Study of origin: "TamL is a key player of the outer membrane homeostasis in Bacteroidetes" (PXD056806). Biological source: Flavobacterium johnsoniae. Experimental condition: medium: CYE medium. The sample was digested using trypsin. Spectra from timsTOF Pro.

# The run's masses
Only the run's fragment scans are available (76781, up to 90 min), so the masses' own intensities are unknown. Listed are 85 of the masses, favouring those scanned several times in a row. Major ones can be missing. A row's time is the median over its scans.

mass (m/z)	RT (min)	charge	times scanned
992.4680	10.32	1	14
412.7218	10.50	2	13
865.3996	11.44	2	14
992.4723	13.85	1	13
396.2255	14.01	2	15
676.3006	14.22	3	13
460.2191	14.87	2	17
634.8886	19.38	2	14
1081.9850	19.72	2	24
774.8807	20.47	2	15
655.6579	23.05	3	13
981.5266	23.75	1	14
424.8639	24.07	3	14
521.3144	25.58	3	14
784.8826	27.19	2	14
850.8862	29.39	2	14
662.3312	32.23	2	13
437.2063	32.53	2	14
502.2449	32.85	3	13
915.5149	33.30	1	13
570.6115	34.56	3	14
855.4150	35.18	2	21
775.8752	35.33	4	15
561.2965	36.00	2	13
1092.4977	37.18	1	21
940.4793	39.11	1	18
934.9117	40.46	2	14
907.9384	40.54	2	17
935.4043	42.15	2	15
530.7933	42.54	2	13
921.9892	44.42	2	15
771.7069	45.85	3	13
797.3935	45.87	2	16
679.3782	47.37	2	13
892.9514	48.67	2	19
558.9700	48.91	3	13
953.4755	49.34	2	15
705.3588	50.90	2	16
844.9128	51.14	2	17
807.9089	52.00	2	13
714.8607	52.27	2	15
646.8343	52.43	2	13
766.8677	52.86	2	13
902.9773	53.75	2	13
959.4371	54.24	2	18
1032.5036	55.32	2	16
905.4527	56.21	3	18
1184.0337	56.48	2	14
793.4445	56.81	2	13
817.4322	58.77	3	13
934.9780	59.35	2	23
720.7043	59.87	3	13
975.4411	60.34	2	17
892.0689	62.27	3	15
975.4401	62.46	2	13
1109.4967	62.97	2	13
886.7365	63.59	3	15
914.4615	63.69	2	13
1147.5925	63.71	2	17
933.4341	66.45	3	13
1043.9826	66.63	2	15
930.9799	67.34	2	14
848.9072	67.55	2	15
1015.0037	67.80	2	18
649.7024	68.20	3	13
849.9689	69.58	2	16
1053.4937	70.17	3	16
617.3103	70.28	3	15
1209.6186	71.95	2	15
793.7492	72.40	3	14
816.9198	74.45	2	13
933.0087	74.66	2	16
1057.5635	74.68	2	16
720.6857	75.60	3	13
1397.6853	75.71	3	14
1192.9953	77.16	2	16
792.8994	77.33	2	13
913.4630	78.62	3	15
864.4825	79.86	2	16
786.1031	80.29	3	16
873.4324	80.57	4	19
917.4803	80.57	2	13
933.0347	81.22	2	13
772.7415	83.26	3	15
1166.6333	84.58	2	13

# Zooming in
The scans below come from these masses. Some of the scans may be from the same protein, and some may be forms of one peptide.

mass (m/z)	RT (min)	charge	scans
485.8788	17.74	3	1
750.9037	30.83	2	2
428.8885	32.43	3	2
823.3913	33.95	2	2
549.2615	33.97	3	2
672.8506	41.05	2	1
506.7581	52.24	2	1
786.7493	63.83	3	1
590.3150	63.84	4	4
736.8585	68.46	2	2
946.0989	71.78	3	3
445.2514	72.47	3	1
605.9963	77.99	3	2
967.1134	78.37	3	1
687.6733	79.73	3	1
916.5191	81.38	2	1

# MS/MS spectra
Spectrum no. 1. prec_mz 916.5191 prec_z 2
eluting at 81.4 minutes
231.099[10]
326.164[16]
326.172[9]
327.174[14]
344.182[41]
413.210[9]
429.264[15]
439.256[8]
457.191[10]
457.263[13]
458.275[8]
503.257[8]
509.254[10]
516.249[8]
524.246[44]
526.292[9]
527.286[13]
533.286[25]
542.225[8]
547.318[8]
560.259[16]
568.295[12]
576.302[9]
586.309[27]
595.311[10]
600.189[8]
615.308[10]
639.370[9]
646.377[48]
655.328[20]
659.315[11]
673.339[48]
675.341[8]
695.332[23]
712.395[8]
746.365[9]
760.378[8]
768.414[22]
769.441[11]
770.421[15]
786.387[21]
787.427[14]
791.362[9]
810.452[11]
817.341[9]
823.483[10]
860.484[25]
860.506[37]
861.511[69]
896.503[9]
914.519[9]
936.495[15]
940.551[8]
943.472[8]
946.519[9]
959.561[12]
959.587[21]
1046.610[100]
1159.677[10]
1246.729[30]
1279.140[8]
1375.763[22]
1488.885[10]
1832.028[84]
Potential peptides:
1) LTEIESLSVTLLAESVK (99%)
Protein: Lipid/polyisoprenoid-binding YceI-like domain-containing protein (Fjoh_1780, A5FJ04)
Fragment annotation: 533.29 (y5+), 646.38 (y6+), 860.51 (y8+), 959.59 (y9+), 1046.61 (y10+), 1159.68 (y11+), 1246.73 (y12+), 1375.76 (y13+), 344.18 (b3+), 457.26 (b4+), 586.31 (b5+), 673.34 (b6+), 326.17 (b3-H2O+), 439.26 (b4-H2O+), 568.30 (b5-H2O+), 655.33 (b6-H2O+), 768.41 (b7-H2O+), 1832.03 (prec+), 231.10 (int(TE))

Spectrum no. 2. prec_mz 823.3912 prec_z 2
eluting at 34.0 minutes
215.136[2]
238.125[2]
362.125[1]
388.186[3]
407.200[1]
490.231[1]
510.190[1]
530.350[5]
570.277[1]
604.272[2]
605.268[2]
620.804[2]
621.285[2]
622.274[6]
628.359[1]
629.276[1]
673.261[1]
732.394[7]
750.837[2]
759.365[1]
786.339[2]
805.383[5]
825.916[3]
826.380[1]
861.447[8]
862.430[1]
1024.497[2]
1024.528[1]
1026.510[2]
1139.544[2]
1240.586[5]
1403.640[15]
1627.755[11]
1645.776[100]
Potential peptides:
1) ELYTDYESDNLRK (99%)
Protein: Type IX secretion system membrane protein PorP/SprF (Fjoh_1677, A5FJB8)
Fragment annotation: 530.35 (y4+), 732.39 (y6+), 861.45 (y7+), 1024.50 (y8+), 1139.54 (y9+), 570.28 (y9++), 1240.59 (y10+), 620.80 (y10++), 1403.64 (y11+), 622.27 (b5+), 388.19 (b3-H2O+), 604.27 (b5-H2O+), 215.14 (a2+), 1645.78 (prec+)

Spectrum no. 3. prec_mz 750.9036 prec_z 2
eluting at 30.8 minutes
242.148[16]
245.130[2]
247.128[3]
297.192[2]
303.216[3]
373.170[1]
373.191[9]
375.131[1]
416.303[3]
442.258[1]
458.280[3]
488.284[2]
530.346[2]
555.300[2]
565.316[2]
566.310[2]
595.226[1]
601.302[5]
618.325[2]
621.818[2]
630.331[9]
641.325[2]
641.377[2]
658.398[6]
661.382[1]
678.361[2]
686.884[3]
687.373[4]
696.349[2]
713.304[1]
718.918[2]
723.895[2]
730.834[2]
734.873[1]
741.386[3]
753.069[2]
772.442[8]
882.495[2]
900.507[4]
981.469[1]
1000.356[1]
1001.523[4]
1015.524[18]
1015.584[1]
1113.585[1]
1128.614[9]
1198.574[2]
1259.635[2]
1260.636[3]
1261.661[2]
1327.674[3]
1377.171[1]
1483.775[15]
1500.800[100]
Potential peptides:
1) GALMIDQNQNIKR (99%)
Protein: Candidate beta-glycosidase Glycoside hydrolase family 30 (Fjoh_1566, A5FJM4)
Fragment annotation: 303.22 (y2+), 416.30 (y3+), 530.35 (y4+), 658.40 (y5+), 772.44 (y6+), 900.51 (y7+), 1015.52 (y8+), 1128.61 (y9+), 1259.64 (y10+), 630.33 (y10++), 686.88 (y11++), 242.15 (b3+), 373.19 (b4+), 601.30 (b6+), 1198.57 (b11+), 641.38 (y5-NH3+), 621.82 (y10-NH3++), 678.36 (y11-NH3++), 1500.80 (prec+), 1260.64 (y10+ M+1)

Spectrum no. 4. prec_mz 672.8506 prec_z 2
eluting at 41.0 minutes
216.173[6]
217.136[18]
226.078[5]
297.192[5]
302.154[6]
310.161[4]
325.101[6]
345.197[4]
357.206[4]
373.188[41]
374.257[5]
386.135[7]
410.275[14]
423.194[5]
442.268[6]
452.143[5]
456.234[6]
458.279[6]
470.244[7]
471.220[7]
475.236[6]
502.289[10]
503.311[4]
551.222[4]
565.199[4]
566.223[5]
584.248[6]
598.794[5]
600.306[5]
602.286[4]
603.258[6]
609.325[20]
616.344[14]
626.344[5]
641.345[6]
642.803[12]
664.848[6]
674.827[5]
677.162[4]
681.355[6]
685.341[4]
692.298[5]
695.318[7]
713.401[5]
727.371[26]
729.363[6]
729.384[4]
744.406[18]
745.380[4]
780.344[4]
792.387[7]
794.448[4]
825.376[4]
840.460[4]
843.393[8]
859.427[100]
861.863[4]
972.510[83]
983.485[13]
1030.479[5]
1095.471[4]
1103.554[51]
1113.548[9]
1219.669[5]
Compared with scan 3, the neutral mass is about 156.11 Da lighter. The peaks in common include scan 3's b4+. Moved by the same mass: scan 3's y5+ to 502.29 (y4+ here), y6+ to 616.34 (y5+ here), y7+ to 744.41 (y6+ here), y8+ to 859.43 (y7+ here), y9+ to 972.51 (y8+ here).
Potential peptides:
1) GALMIDQNQNIK (99%)
Protein: Candidate beta-glycosidase Glycoside hydrolase family 30 (Fjoh_1566, A5FJM4)
Fragment annotation: 502.29 (y4+), 616.34 (y5+), 744.41 (y6+), 859.43 (y7+), 972.51 (y8+), 1103.55 (y9+), 373.19 (b4+), 729.36 (b7+), 843.39 (b8+), 727.37 (y6-NH3+), 600.31 (y10-NH3++), 825.38 (b8-H2O+), 345.20 (a4+), 471.22 (int(IDQN))

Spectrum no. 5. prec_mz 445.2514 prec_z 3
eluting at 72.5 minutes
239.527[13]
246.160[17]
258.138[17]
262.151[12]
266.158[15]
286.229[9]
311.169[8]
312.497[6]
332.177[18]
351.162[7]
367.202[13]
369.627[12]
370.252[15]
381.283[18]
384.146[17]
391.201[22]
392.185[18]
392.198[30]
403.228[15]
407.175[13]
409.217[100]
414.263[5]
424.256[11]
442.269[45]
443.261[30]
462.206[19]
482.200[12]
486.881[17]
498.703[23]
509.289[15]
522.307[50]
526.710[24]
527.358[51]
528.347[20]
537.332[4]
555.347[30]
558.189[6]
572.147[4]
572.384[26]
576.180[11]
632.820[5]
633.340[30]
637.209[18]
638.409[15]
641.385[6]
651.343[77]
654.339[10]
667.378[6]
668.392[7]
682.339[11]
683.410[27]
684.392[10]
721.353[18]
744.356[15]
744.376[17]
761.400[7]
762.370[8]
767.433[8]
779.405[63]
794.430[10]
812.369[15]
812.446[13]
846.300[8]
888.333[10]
Potential peptides:
1) KEALLQELFSR (90%)
Protein: Candidate beta-glycosidase Glycoside hydrolase family 30 (Fjoh_1566, A5FJM4)
Fragment annotation: 262.15 (y2+), 409.22 (y3+), 522.31 (y4+), 651.34 (y5+), 779.41 (y6+), 442.27 (b4+), 555.35 (b5+), 683.41 (b6+), 812.45 (b7+), 391.20 (y3-H2O+), 392.20 (y3-NH3+), 633.34 (y5-H2O+), 761.40 (y6-H2O+), 762.37 (y6-NH3+), 311.17 (b3-H2O+), 424.26 (b4-H2O+), 537.33 (b5-H2O+), 794.43 (b7-H2O+), 527.36 (a5+), 667.38 (prec++)

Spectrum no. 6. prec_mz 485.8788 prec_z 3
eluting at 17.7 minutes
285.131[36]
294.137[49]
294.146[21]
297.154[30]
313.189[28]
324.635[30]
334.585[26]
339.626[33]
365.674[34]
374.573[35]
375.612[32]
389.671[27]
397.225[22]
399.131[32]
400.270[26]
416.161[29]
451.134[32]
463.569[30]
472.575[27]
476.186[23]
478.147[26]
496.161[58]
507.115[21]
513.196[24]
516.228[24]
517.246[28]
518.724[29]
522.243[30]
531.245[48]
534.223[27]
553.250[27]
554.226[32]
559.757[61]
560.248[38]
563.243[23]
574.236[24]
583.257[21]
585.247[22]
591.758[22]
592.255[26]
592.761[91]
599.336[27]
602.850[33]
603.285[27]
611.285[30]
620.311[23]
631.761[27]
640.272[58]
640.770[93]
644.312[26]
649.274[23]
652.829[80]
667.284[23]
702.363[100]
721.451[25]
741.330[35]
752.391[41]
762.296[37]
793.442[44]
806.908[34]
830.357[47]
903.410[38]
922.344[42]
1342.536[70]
Potential peptides:
1) IC[+57.0215]GASHYNMQM[+15.9949]K (75%)
2) IC[+57.0215]GASHYNM[+15.9949]QMK (15%)
These differ only in where the modification sits.
Protein: cytochrome-c oxidase (SAMN05444388_101275, A0A1M6RCL9)
Fragment annotation (best match): 294.15 (y2+), 553.25 (y4+), 667.28 (y5+), 830.36 (y6+), 563.24 (y9++), 591.76 (y10++), 1342.54 (y11+), 903.41 (y7-CH4SO+), 518.72 (y8-H2O++), 531.25 (y9-CH4SO++), 559.76 (y10-CH4SO++), 592.26 (y10++ M+1)

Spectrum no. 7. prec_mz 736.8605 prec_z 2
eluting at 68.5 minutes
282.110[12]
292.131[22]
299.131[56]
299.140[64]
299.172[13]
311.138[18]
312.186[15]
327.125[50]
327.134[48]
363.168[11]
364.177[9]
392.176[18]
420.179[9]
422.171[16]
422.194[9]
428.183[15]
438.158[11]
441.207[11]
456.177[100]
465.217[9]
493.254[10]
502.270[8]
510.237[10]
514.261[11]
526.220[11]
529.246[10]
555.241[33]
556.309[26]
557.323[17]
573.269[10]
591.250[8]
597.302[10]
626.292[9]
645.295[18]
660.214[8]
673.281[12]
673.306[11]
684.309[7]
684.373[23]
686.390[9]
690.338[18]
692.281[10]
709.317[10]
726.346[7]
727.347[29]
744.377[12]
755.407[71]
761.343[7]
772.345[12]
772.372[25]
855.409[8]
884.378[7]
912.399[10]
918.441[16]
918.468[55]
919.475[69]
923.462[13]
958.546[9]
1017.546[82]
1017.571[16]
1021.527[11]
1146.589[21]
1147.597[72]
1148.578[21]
Potential peptides:
1) YYEVYAQYFVK (99%)
Protein: Candidate beta-glycosidase Glycoside hydrolase family 30 (Fjoh_1566, A5FJM4)
Fragment annotation: 556.31 (y4+), 684.37 (y5+), 755.41 (y6+), 918.47 (y7+), 1017.55 (y8+), 1146.59 (y9+), 327.13 (b2+), 456.18 (b3+), 555.24 (b4+), 438.16 (b3-H2O+), 299.14 (a2+), 428.18 (a3+), 363.17 (int(YAQ)), 510.24 (int(AQYF))

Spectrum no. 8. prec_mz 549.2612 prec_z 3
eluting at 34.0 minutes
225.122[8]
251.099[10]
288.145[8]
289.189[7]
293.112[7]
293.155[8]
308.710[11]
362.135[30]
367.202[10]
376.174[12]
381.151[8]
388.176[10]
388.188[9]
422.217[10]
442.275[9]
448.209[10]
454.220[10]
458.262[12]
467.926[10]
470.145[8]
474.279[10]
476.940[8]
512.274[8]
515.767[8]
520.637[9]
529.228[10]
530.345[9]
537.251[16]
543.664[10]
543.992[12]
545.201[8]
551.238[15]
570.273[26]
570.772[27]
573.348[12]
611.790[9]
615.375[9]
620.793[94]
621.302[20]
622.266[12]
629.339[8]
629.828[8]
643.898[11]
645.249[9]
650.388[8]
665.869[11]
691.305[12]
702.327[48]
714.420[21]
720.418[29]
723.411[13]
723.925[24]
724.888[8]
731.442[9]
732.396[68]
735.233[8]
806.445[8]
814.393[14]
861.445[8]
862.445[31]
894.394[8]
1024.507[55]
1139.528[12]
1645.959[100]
The same neutral mass as scan 2, in a different charge state and at about the same time. Recurring here: that scan's b5+, y4+, y6+, y7+, y8+, y9+, y9++ and y10++.
Potential peptides:
1) ELYTDYESDNLRK (99%)
Protein: Type IX secretion system membrane protein PorP/SprF (Fjoh_1677, A5FJB8)
Fragment annotation: 530.35 (y4+), 732.40 (y6+), 861.45 (y7+), 1024.51 (y8+), 1139.53 (y9+), 570.27 (y9++), 620.79 (y10++), 702.33 (y11++), 622.27 (b5+), 422.22 (y7-H2O++), 611.79 (y10-H2O++), 225.12 (b2-H2O+), 388.19 (b3-H2O+), 570.77 (y9++ M+1)

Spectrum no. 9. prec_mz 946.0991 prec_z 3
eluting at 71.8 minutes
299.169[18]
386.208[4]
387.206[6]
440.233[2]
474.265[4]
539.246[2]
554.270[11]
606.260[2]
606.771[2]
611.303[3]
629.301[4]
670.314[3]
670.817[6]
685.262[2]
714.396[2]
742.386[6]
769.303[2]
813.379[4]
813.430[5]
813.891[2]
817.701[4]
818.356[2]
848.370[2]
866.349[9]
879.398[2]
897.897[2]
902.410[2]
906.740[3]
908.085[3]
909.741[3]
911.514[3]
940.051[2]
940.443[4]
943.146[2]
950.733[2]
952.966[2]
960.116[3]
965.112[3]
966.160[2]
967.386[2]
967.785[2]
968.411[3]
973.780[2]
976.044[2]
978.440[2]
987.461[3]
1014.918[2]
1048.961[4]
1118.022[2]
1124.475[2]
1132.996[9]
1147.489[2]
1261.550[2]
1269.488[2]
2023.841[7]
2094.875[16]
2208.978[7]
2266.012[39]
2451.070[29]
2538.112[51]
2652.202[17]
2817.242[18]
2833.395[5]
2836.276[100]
Potential peptides:
1) NALSWGLANDEYYKPFTPGGC[+57.0215]STC[+57.0215]K (99%)
Protein: Candidate beta-glycosidase Glycoside hydrolase family 30 (Fjoh_1566, A5FJM4)
Fragment annotation: 769.30 (y7+), 866.35 (y8+), 967.39 (y9+), 606.26 (y11++), 670.31 (y12++), 897.90 (y15++), 2023.84 (y17+), 2094.88 (y18+), 1133.00 (y20++), 2451.07 (y21+), 2538.11 (y22+), 908.09 (y24+++), 299.17 (b3+), 386.21 (b4+), 629.30 (b6+), 742.39 (b7+), 813.43 (b8+), 813.38 (b14++), 1124.48 (y20-NH3++), 554.27 (b5-H2O+), 611.30 (b6-H2O+), 714.40 (a7+), 2836.28 (prec+)

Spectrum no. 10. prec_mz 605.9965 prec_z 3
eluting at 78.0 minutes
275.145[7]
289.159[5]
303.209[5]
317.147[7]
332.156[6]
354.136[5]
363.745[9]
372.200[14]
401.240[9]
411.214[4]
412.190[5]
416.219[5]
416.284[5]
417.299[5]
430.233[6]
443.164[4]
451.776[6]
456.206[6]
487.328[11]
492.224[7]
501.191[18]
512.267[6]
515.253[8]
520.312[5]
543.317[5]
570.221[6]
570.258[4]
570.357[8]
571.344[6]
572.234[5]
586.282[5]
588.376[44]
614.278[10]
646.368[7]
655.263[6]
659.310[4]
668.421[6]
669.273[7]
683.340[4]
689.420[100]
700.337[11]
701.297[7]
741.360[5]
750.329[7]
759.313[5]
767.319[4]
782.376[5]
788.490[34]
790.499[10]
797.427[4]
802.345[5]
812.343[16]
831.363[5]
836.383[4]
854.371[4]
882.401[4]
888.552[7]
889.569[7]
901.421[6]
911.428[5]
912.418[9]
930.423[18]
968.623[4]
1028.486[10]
Potential peptides: unknown

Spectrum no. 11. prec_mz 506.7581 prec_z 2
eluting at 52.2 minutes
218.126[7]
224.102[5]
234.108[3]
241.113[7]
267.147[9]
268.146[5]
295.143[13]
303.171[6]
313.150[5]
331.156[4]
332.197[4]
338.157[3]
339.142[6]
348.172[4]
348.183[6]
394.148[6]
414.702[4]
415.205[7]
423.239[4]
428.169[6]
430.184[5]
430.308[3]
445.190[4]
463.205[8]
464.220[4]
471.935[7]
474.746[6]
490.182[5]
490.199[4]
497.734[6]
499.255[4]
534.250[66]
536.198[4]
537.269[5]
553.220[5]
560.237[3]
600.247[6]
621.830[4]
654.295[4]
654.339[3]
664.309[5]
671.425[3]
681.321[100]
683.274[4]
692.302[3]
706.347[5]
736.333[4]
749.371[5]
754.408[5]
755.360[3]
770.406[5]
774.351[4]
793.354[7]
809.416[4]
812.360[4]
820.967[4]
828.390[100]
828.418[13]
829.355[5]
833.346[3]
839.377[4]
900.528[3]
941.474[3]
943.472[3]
Potential peptides:
1) ALFFADSNK (99%)
Protein: cytochrome-c oxidase (SAMN05444388_101275, A0A1M6RCL9)
Fragment annotation: 534.25 (y5+), 681.32 (y6+), 828.39 (y7+), 414.70 (y7++), 941.47 (y8+), 332.20 (b3+), 267.15 (int(FF-CO)), 295.14 (int(FF))

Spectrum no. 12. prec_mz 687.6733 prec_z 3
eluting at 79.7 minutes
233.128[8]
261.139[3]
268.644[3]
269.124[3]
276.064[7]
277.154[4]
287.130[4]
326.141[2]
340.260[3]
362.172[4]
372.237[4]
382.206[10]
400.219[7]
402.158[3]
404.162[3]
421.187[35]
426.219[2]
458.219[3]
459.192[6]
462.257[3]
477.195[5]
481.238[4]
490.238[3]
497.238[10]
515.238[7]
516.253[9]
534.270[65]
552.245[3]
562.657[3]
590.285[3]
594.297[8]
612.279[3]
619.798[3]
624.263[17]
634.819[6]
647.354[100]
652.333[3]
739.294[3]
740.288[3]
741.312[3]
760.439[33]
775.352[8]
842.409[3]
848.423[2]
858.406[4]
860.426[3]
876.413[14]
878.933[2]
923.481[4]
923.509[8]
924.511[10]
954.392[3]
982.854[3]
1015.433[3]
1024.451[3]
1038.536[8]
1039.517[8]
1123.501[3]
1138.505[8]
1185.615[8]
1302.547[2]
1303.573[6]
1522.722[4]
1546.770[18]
Potential peptides:
1) GGTALDPYTFDYLLLC[+57.0215]NK (99%)
Protein: cytochrome-c oxidase (SAMN05444388_101275, A0A1M6RCL9)
Fragment annotation: 421.19 (y3+), 534.27 (y4+), 647.35 (y5+), 760.44 (y6+), 923.51 (y7+), 462.26 (y7++), 1038.54 (y8+), 1185.62 (y9+), 1546.77 (y12+), 287.13 (b4+), 400.22 (b5+), 515.24 (b6+), 775.35 (b8+), 876.41 (b9+), 1138.51 (b11+), 404.16 (y3-NH3+), 634.82 (y10-H2O++), 878.93 (y14-H2O++), 269.12 (b4-H2O+), 382.21 (b5-H2O+), 497.24 (b6-H2O+), 594.30 (b7-H2O+), 858.41 (b9-H2O+), 277.15 (int(YL)), 340.26 (int(LLL)), 362.17 (int(PYT)), 477.20 (int(DPYT)), 624.26 (int(PYTFD))

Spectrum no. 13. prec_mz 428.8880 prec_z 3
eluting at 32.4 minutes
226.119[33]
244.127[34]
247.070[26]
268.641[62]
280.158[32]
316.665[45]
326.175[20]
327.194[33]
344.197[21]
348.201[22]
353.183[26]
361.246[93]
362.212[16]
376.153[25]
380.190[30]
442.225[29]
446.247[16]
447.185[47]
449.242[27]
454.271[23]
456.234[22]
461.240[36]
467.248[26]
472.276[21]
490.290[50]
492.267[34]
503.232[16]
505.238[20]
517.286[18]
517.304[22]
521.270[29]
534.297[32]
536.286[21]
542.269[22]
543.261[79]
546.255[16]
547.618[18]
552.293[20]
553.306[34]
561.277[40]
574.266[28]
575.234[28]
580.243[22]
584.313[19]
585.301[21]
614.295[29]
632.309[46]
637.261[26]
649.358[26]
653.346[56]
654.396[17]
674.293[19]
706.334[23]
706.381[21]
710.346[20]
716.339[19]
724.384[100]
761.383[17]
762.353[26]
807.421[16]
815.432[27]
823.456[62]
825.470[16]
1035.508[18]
Potential peptides:
1) SMDKVAYETLK (99%)
Protein: Lipid/polyisoprenoid-binding YceI-like domain-containing protein (Fjoh_1780, A5FJ04)
Fragment annotation: 361.25 (y3+), 490.29 (y4+), 653.35 (y5+), 724.38 (y6+), 823.46 (y7+), 561.28 (b5+), 632.31 (b6+), 472.28 (y4-H2O+), 706.38 (y6-H2O+), 543.26 (b5-H2O+), 614.30 (b6-H2O+)

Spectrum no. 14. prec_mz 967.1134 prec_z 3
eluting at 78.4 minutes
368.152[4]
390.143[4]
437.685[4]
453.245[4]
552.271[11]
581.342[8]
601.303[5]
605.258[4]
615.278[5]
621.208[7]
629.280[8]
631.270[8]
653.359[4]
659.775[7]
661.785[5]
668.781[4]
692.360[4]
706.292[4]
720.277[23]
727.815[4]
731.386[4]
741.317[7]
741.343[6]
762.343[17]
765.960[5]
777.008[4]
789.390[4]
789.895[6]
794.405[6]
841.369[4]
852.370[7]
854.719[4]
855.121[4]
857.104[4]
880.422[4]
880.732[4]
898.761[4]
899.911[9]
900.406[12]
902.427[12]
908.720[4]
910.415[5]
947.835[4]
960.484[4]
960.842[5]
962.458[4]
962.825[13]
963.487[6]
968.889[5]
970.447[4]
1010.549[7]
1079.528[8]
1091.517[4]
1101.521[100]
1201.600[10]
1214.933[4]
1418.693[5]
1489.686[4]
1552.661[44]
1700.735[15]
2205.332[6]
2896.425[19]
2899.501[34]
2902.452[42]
Potential peptides:
1) AQM[+15.9949]NC[+57.0215]VPGMVTEFAFVPTYTTAEYR (60%)
Protein: cytochrome-c oxidase (SAMN05444388_101275, A0A1M6RCL9), if the peptide is right
Fragment annotation: 1101.52 (y9+), 1418.69 (y12+), 621.21 (b5+), 720.28 (b6+), 1552.66 (b14+), 390.14 (int(QM[+15.9949]N)), 615.28 (int(PGMVTE))

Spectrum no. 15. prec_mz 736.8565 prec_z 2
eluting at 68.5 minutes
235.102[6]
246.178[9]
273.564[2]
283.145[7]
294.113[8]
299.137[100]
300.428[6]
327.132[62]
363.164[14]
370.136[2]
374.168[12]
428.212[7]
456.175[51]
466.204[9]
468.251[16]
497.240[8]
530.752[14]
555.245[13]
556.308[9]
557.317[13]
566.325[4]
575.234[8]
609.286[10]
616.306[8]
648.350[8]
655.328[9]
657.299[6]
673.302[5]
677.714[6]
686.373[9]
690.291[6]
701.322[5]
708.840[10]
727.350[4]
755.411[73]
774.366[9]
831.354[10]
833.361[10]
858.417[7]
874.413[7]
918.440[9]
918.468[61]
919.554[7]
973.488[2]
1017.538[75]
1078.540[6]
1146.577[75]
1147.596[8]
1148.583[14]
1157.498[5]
Same precursor as scan 7 and at about the same time. Shared peaks include that scan's b2+, b3+, b4+, y4+, y6+, y7+, y8+ and y9+.
Potential peptides:
1) YYEVYAQYFVK (99%)
Protein: Candidate beta-glycosidase Glycoside hydrolase family 30 (Fjoh_1566, A5FJM4)
Fragment annotation: 246.18 (y2+), 556.31 (y4+), 755.41 (y6+), 918.47 (y7+), 1017.54 (y8+), 1146.58 (y9+), 655.33 (y10++), 327.13 (b2+), 456.18 (b3+), 555.25 (b4+), 299.14 (a2+), 363.16 (int(YAQ))

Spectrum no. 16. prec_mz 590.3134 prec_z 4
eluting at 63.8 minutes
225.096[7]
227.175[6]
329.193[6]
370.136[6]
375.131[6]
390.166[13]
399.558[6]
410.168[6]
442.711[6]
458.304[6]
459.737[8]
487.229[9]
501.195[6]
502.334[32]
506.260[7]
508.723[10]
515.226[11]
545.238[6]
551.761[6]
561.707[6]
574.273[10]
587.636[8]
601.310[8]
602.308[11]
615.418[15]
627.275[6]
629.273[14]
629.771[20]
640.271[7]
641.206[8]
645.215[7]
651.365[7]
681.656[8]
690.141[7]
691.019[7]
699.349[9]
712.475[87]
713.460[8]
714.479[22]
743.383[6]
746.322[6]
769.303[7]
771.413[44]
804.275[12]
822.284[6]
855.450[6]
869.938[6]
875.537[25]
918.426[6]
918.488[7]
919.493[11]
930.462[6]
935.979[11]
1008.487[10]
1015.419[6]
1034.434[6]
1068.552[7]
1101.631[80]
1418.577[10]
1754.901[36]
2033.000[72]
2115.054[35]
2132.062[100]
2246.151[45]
Potential peptides:
1) IIVYDHNC[+57.0215]NKPEYPLTILR (99%)
Protein: Candidate beta-glycosidase Glycoside hydrolase family 30 (Fjoh_1566, A5FJM4)
Fragment annotation: 502.33 (y4+), 615.42 (y5+), 712.48 (y6+), 875.54 (y7+), 1101.63 (y9+), 1754.90 (y14+), 2033.00 (y16+), 2132.06 (y17+), 227.18 (b2+), 855.45 (b7+), 691.02 (b17+++), 1008.49 (y16-NH3++), 2115.05 (y17-NH3+), 390.17 (int(PEY)), 515.23 (int(VYDH))

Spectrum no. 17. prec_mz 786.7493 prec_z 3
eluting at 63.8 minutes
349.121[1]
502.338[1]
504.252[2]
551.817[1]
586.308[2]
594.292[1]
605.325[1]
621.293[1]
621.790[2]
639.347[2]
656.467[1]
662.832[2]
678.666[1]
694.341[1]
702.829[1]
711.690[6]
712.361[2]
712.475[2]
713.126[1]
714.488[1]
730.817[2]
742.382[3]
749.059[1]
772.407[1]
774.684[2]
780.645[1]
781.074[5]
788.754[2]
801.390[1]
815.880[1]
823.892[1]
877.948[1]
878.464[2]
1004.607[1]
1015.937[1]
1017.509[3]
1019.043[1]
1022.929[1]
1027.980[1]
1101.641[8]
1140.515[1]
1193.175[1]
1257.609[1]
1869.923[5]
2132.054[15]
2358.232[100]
The same neutral mass as scan 16, at another charge and at about the same time. Recurring here: scan 16's y4+, y6+, y9+ and y17+.
Potential peptides:
1) IIVYDHNC[+57.0215]NKPEYPLTILR (90%)
Protein: Candidate beta-glycosidase Glycoside hydrolase family 30 (Fjoh_1566, A5FJM4)
Fragment annotation: 502.34 (y4+), 712.48 (y6+), 1101.64 (y9+), 877.95 (y14++), 1869.92 (y15+), 2132.05 (y17+), 749.06 (y18+++), 1257.61 (b10+), 823.89 (b13++), 781.07 (prec-NH3+++), 2358.23 (prec+)

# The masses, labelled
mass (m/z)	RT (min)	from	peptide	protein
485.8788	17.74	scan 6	IC[+57.0215]GASHYNMQM[+15.9949]K (site uncertain)	cytochrome-c oxidase (A0A1M6RCL9)
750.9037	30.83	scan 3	GALMIDQNQNIKR	Candidate beta-glycosidase Glycoside hydrolase family 30 (A5FJM4)
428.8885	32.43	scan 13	SMDKVAYETLK	Lipid/polyisoprenoid-binding YceI-like domain-containing protein (A5FJ04)
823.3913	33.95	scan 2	ELYTDYESDNLRK	Type IX secretion system membrane protein PorP/SprF (A5FJB8)
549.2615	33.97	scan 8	ELYTDYESDNLRK	Type IX secretion system membrane protein PorP/SprF (A5FJB8)
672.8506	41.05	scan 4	GALMIDQNQNIK	Candidate beta-glycosidase Glycoside hydrolase family 30 (A5FJM4)
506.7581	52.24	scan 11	ALFFADSNK	cytochrome-c oxidase (A0A1M6RCL9)
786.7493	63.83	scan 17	IIVYDHNC[+57.0215]NKPEYPLTILR	Candidate beta-glycosidase Glycoside hydrolase family 30 (A5FJM4)
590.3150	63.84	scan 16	IIVYDHNC[+57.0215]NKPEYPLTILR	Candidate beta-glycosidase Glycoside hydrolase family 30 (A5FJM4)
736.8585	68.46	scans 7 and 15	YYEVYAQYFVK	Candidate beta-glycosidase Glycoside hydrolase family 30 (A5FJM4)
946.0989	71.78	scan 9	NALSWGLANDEYYKPFTPGGC[+57.0215]STC[+57.0215]K	Candidate beta-glycosidase Glycoside hydrolase family 30 (A5FJM4)
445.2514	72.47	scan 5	KEALLQELFSR	Candidate beta-glycosidase Glycoside hydrolase family 30 (A5FJM4)
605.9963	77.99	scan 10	unassigned	-
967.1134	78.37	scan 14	AQM[+15.9949]NC[+57.0215]VPGMVTEFAFVPTYTTAEYR (uncertain)	cytochrome-c oxidase (A0A1M6RCL9), if the peptide is right
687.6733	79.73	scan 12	GGTALDPYTFDYLLLC[+57.0215]NK	cytochrome-c oxidase (A0A1M6RCL9)
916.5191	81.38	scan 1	LTEIESLSVTLLAESVK	Lipid/polyisoprenoid-binding YceI-like domain-containing protein (A5FJ04)

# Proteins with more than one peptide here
- Scans 1 and 13: 2 peptides of Lipid/polyisoprenoid-binding YceI-like domain-containing protein (Fjoh_1780, A5FJ04). These scans cover residues 70-86 and 91-101 of its 192 residues.
- Scans 3, 4, 5, 7, 9, 15, 16 and 17: 6 peptides of Candidate beta-glycosidase Glycoside hydrolase family 30 (Fjoh_1566, A5FJM4). These scans cover residues 101-111, 203-213, 271-289 and 359-396 of its 474 residues.
- Scans 6, 11 and 12: 3 peptides of cytochrome-c oxidase (SAMN05444388_101275, A0A1M6RCL9). These scans cover residues 122-130 and 300-329 of its 396 residues. Scan 14 may belong here too.